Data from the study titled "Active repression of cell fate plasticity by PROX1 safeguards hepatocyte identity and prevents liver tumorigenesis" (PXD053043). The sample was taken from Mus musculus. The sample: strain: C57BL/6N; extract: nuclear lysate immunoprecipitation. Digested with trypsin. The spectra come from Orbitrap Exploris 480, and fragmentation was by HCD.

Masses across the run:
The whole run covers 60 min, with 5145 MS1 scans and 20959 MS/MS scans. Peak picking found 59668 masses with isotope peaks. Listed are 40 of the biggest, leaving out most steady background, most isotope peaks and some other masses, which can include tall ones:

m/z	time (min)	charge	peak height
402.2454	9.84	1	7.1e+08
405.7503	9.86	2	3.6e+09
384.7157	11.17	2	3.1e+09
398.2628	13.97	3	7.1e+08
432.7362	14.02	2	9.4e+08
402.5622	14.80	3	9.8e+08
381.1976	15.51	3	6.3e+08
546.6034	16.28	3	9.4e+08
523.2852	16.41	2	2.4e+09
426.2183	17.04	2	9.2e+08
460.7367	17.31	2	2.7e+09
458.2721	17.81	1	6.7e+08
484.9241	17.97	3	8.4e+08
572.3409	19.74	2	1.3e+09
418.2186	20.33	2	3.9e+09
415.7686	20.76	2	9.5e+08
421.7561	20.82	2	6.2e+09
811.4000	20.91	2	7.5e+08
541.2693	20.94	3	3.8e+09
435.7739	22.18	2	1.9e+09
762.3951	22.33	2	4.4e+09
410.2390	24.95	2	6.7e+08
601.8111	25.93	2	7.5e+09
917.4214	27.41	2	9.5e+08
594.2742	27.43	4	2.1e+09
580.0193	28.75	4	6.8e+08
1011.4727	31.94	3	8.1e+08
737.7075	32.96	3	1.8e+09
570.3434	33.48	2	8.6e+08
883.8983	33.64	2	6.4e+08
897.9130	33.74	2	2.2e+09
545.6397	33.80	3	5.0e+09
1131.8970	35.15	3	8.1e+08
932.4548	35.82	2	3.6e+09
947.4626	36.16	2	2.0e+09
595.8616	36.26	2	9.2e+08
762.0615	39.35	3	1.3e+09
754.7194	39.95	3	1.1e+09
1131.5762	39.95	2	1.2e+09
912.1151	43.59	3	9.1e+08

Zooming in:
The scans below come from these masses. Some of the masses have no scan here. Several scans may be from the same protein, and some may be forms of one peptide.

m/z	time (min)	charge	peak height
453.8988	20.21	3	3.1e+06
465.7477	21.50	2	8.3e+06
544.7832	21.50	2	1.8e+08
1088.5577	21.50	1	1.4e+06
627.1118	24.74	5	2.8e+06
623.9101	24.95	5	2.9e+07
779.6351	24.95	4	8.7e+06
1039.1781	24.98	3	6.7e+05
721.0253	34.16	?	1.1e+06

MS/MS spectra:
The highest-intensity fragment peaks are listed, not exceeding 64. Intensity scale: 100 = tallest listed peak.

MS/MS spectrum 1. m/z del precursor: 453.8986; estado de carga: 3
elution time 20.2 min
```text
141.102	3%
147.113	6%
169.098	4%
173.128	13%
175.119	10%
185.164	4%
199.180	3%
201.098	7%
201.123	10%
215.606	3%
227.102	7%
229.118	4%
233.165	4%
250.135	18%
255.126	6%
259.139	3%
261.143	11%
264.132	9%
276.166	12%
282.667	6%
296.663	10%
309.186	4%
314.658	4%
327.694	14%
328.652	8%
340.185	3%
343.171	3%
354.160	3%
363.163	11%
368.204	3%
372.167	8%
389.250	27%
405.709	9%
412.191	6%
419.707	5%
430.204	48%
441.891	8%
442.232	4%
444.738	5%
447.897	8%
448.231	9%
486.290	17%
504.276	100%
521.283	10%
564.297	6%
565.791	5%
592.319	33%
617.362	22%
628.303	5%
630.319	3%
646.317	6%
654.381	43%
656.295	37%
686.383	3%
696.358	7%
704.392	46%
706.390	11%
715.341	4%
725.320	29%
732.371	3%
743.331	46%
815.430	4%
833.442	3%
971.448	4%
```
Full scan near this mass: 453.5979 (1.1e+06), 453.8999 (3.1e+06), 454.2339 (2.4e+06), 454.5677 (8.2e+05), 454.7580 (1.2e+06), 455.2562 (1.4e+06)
Candidates:
#1 DRASPESLDLTR - very high, 99%
From: Prospero homeobox protein 1 (Prox1, P48437)
Fragment matches: 504.276 [y4] | 430.204 [b4] | 743.331 [b7] | 704.392 [y6] | 656.295 [b6] | 725.320 [b7-H2O] | 389.250 [y3] | 617.362 [y5] | 173.128 [int(SL-CO)] | 276.166 [y2] | 363.163 [b7-H2O^2] | 175.119 [y1] | 201.123 [int(SL)] | 264.132 [b5^2] | 448.231 [precursor-H2O^3 isotope] | 447.897 [precursor-H2O^3] | 372.167 [b7^2] | 328.652 [b6^2] | 227.102 [int(PE)] | 412.191 [b4-H2O] | 255.126 [b5-H2O^2] | 419.707 [b8-H2O^2] | 628.303 [a6] | 309.186 [y5^2] | 229.118 [int(LD)] | 815.430 [y7-H2O] | 971.448 [b9] | 715.341 [a7] | 686.383 [y6-H2O] | 259.139 [y2-NH3] | 833.442 [y7] | 215.606 [b4^2] | 343.171 [b3]

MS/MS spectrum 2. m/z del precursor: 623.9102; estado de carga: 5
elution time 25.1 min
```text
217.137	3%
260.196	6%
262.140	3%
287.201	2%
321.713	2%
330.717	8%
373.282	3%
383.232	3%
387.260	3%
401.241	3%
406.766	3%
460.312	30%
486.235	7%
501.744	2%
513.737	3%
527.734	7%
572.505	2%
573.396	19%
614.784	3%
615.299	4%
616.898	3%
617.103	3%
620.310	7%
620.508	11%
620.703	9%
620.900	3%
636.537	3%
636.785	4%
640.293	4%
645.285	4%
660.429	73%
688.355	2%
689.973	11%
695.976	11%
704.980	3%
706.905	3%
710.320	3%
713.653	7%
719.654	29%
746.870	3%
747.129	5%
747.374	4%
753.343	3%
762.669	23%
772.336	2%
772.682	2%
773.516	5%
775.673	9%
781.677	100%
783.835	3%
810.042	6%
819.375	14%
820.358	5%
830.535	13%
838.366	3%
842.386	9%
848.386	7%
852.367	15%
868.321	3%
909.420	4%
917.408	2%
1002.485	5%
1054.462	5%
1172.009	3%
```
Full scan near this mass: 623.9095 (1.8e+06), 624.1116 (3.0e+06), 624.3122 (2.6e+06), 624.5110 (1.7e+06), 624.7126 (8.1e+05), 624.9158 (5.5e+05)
Candidates:
#1 MSSHHLSHHPC(cam)SPAHPPSTAEGLSLSLIK - high, 90%
From: Prospero homeobox protein 1 (Prox1, P48437)
Fragment matches: 781.677 [b22^3] | 660.429 [y6] | 460.312 [y4] | 719.654 [b20^3] | 762.669 [b21^3] | 573.396 [y5] | 852.367 [b15^2] | 819.375 [b23^3] | 830.535 [y8] | 695.976 [b19^3] | 620.508 [precursor-NH3^5] | 620.703 [precursor-NH3^5 isotope] | 330.717 [y6^2] | 527.734 [b9^2] | 620.310 [precursor-H2O^5] | 848.386 [b24^3] | 260.196 [y2] | 1054.462 [b9] | 773.516 [y7] | 373.282 [y3] | 783.835 [b14^2] | 406.766 [y8-H2O^2] | 1172.009 [b22^2] | 387.260 [y7^2] | 620.900 [precursor-NH3^5 2nd isotope] | 706.905 [y14^2] | 401.241 [int(LSLS)] | 287.201 [y5^2] | 917.408 [b8] | 321.713 [y6-H2O^2]

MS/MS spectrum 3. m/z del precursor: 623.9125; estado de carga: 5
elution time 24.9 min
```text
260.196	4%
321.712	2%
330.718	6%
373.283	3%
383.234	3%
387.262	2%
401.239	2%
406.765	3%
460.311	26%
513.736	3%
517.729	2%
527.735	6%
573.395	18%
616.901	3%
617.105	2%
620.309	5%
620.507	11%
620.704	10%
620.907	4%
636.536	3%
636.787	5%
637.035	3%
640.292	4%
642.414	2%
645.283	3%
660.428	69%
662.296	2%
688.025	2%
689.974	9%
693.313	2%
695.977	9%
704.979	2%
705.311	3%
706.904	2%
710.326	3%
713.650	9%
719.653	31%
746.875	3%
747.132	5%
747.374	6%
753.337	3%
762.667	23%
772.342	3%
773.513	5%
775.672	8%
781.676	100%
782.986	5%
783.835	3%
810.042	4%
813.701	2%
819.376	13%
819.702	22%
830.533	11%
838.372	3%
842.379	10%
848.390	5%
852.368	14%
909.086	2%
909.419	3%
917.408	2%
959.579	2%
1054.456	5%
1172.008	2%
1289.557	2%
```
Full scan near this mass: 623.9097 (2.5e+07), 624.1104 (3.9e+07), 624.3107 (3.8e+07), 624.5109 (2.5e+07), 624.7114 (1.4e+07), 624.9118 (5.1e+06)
The same precursor as scan 2 and at about the same time. The peaks in common include that scan's y4, y5, y6, y6^2, y7, y7^2, y8 and y14^2.
Candidates:
#1 MSSHHLSHHPC(cam)SPAHPPSTAEGLSLSLIK - very high, 99%
From: Prospero homeobox protein 1 (Prox1, P48437)
Fragment matches: 781.676 [b22^3] | 660.428 [y6] | 719.653 [b20^3] | 460.311 [y4] | 762.667 [b21^3] | 573.395 [y5] | 852.368 [b15^2] | 819.376 [b23^3] | 830.533 [y8] | 620.507 [precursor-NH3^5] | 620.704 [precursor-NH3^5 isotope] | 695.977 [b19^3] | 330.718 [y6^2] | 527.735 [b9^2] | 620.309 [precursor-H2O^5] | 1054.456 [b9] | 848.390 [b24^3] | 773.513 [y7] | 260.196 [y2] | 620.907 [precursor-NH3^5 2nd isotope] | 406.765 [y8-H2O^2] | 373.283 [y3] | 783.835 [b14^2] | 401.239 [int(LSLS)] | 321.712 [y6-H2O^2] | 706.904 [y14^2] | 662.296 [b18^3] | 917.408 [b8] | 959.579 [y9] | 693.313 [b6] | 688.025 [y20^3] | 387.262 [y7^2] | 642.414 [y6-H2O] | 1172.008 [b22^2]

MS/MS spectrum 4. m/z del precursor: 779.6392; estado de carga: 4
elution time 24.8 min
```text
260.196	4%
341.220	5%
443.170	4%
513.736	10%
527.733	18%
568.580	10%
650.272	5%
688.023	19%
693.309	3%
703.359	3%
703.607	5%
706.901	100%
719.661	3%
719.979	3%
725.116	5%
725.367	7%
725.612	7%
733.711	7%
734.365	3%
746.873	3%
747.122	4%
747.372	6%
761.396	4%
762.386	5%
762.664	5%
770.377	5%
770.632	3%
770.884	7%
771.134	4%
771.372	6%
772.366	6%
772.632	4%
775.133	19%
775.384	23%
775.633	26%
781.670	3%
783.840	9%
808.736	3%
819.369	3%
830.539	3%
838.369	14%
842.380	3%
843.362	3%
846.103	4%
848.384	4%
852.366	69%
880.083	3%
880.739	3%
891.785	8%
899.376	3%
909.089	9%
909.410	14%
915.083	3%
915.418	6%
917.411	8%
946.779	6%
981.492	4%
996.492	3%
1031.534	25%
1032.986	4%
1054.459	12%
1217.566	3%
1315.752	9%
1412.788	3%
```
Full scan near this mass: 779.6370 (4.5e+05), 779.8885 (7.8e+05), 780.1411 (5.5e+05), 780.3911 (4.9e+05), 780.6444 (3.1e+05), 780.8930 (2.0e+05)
Same neutral mass as scan 3, in a different charge state and at about the same time. Shared peaks include that scan's b21^3, b22^3, b23^3, b24^3, y2, y8, y14^2 and y20^3.
Candidates:
#1 MSSHHLSHHPC(cam)SPAHPPSTAEGLSLSLIK - very high, 99%
From: Prospero homeobox protein 1 (Prox1, P48437)
Fragment matches: 706.901 [y14^2] | 852.366 [b15^2] | 775.633 [precursor-NH3^4 isotope] | 1031.534 [y20^2] | 775.384 [precursor-NH3^4] | 775.133 [precursor-H2O^4] | 688.023 [y20^3] | 527.733 [b9^2] | 1054.459 [b9] | 568.580 [b15^3] | 1315.752 [y13] | 783.840 [b14^2] | 917.411 [b8] | 891.785 [y25^3] | 733.711 [y21^3] | 725.367 [y27^4 isotope] | 725.612 [y27^4 2nd isotope] | 915.418 [b26^3 isotope] | 747.372 [y28^4 2nd isotope] | 762.664 [b21^3] | 703.607 [y26^4 isotope] | 725.116 [y27^4] | 650.272 [int(PC(cam)SPAH)] | 846.103 [y24^3] | 260.196 [y2] | 747.122 [y28^4 isotope] | 848.384 [b24^3] | 443.170 [b4] | 830.539 [y8] | 819.369 [b23^3] | 1412.788 [y14] | 693.309 [b6] | 915.083 [b26^3] | 843.362 [b15-H2O^2] | 703.359 [y26^4] | 746.873 [y28^4] | 719.661 [b20^3] | 781.670 [b22^3]

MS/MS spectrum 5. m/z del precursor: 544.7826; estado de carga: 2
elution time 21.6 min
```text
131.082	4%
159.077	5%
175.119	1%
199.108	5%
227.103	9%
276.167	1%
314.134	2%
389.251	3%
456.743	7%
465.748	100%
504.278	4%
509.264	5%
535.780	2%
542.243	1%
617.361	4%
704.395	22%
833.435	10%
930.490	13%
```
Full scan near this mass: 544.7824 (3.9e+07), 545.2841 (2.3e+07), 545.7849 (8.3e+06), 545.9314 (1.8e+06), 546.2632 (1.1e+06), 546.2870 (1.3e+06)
Against scan 1, the neutral mass is about 271.12 Da lighter. Recurring here: that scan's y1, y2, y3, y4, y5, y6 and y7. Shifted by that mass: that scan's b4 to 159.077 (b2 here).
Candidates:
#1 ASPESLDLTR - very high, 99%
From: Prospero homeobox protein 1 (Prox1, P48437)
Fragment matches: 465.748 [y8^2] | 704.395 [y6] | 930.490 [y8] | 833.435 [y7] | 227.103 [int(PE)] | 456.743 [y8-H2O^2] | 159.077 [b2] | 509.264 [y9^2] | 199.108 [int(PE-CO)] | 504.278 [y4] | 131.082 [a2] | 617.361 [y5] | 389.251 [y3] | 535.780 [precursor-H2O^2] | 314.134 [int(SPE)] | 542.243 [int(PESLD)] | 175.119 [y1] | 276.167 [y2]

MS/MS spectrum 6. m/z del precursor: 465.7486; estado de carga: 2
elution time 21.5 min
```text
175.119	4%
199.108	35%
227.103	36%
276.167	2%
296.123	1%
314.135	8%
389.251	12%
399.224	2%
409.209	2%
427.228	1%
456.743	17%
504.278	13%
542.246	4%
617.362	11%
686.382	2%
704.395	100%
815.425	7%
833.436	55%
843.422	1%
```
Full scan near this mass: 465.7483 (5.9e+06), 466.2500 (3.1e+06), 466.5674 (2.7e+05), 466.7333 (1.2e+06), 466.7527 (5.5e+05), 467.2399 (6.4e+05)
Compared with scan 5, the neutral mass is about 158.07 Da lighter. The two peak together, so the shorter may have broken off the longer in the ion source. Recurring here: that scan's y1, y2, y3, y4, y5, y6 and y7.
Candidates:
#1 PESLDLTR - very high, 99%
From: Prospero homeobox protein 1 (Prox1, P48437)
Fragment matches: 704.395 [y6] | 833.436 [y7] | 227.103 [b2] | 199.108 [a2] | 456.743 [precursor-H2O^2] | 504.278 [y4] | 389.251 [y3] | 617.362 [y5] | 314.135 [b3] | 815.425 [y7-H2O] | 542.246 [b5] | 175.119 [y1] | 276.167 [y2] | 686.382 [y6-H2O] | 409.209 [b4-H2O] | 296.123 [b3-H2O]

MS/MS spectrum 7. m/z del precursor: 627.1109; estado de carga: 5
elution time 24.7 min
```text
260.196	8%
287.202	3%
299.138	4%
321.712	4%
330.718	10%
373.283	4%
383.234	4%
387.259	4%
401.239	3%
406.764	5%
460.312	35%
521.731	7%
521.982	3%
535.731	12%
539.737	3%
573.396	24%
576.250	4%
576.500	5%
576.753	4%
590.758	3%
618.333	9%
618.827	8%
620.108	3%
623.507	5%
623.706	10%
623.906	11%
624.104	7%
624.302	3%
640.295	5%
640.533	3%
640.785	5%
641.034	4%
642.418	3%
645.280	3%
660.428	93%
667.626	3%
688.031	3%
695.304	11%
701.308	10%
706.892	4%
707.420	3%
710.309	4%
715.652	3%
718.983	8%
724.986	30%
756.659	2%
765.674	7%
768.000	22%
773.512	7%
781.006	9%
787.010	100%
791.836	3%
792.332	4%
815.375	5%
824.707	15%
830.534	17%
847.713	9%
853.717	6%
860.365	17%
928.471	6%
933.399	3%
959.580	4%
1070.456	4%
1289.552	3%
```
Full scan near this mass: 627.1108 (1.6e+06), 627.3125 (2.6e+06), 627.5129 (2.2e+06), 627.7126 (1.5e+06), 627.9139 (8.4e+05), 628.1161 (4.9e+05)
Against scan 4, this peptide measures about 15.99 Da heavier. Shared peaks include that scan's y2, y8 and y20^3. Shifted by that mass, divided by the ion's charge: scan 4's b8 to 933.399, b9 to 1070.456, b9^2 to 535.731, b14^2 to 791.836, b15^2 to 860.365.
Candidates:
#1 M(ox)SSHHLSHHPC(cam)SPAHPPSTAEGLSLSLIK - high, 95%
From: Prospero homeobox protein 1 (Prox1, P48437)
Fragment matches: 787.010 [b22^3] | 660.428 [y6] | 460.312 [y4] | 724.986 [b20^3] | 573.396 [y5] | 768.000 [b21^3] | 860.365 [b15^2] | 830.534 [y8] | 824.707 [b23^3] | 535.731 [b9^2] | 623.906 [precursor-NH3^5 isotope] | 623.706 [precursor-NH3^5] | 330.718 [y6^2] | 701.308 [b19^3] | 260.196 [y2] | 773.512 [y7] | 624.104 [precursor-NH3^5 2nd isotope] | 853.717 [b24^3] | 406.764 [y8-H2O^2] | 623.507 [precursor-H2O^5] | 387.259 [y7^2] | 373.283 [y3] | 1070.456 [b9] | 321.712 [y6-H2O^2] | 959.580 [y9] | 792.332 [b14^2 isotope] | 791.836 [b14^2] | 642.418 [y6-H2O] | 287.202 [y5^2] | 933.399 [b8] | 688.031 [y20^3] | 401.239 [int(LSLS)] | 624.302 [precursor-NH3^5 3rd isotope] | 667.626 [b18^3]

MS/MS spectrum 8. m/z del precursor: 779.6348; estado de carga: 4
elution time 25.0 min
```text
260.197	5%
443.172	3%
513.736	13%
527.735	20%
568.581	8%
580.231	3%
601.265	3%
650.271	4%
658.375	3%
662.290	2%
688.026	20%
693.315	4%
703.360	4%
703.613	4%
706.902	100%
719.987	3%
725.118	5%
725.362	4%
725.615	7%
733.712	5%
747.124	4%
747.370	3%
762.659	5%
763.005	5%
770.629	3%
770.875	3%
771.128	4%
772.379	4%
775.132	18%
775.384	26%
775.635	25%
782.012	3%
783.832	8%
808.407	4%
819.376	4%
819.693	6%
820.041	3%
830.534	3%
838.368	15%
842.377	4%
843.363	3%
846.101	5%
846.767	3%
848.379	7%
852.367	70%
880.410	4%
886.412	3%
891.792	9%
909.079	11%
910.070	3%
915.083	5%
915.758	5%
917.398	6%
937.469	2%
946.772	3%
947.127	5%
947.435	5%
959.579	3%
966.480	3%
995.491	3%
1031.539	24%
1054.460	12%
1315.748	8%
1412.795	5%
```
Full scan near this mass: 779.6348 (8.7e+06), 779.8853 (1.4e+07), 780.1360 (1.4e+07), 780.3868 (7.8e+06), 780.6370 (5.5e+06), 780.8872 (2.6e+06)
The same neutral mass as scan 2, in a different charge state and at about the same time. Shared peaks include scan 2's b14^2, b15^2, b21^3, b23^3, b24^3, y2, y8 and y14^2.
Candidates:
#1 MSSHHLSHHPC(cam)SPAHPPSTAEGLSLSLIK - very high, 99%
From: Prospero homeobox protein 1 (Prox1, P48437)
Fragment matches: 706.902 [y14^2] | 852.367 [b15^2] | 775.384 [precursor-NH3^4] | 775.635 [precursor-NH3^4 isotope] | 1031.539 [y20^2] | 527.735 [b9^2] | 688.026 [y20^3] | 775.132 [precursor-H2O^4] | 1054.460 [b9] | 891.792 [y25^3] | 568.581 [b15^3] | 783.832 [b14^2] | 1315.748 [y13] | 848.379 [b24^3] | 917.398 [b8] | 846.101 [y24^3] | 260.197 [y2] | 762.659 [b21^3] | 915.083 [b26^3] | 725.118 [y27^4] | 1412.795 [y14] | 733.712 [y21^3] | 703.613 [y26^4 isotope] | 650.271 [int(PC(cam)SPAH)] | 808.407 [y23^3] | 819.376 [b23^3] | 703.360 [y26^4] | 693.315 [b6] | 959.579 [y9] | 966.480 [y27^3] | 443.172 [b4] | 658.375 [y13^2] | 830.534 [y8] | 580.231 [b5] | 843.363 [b15-H2O^2] | 995.491 [y28^3] | 662.290 [b18^3] | 937.469 [y26^3]

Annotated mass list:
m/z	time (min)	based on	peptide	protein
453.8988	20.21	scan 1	DRASPESLDLTR	Prox1
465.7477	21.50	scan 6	PESLDLTR	Prox1
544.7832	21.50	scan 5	ASPESLDLTR	Prox1
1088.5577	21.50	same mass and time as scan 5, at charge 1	ASPESLDLTR	Prox1
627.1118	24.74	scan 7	M(ox)SSHHLSHHPC(cam)SPAHPPSTAEGLSLSLIK	Prox1
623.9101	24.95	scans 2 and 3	MSSHHLSHHPC(cam)SPAHPPSTAEGLSLSLIK	Prox1
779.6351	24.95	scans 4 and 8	MSSHHLSHHPC(cam)SPAHPPSTAEGLSLSLIK	Prox1
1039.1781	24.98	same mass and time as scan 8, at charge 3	MSSHHLSHHPC(cam)SPAHPPSTAEGLSLSLIK	Prox1
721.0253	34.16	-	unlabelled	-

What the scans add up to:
- Scans 1, 2, 3, 4, 5, 6, 7 and 8: 4 peptides of Prospero homeobox protein 1 (Prox1, P48437). These scans cover residues 508-519 and 528-556 of its 737 residues.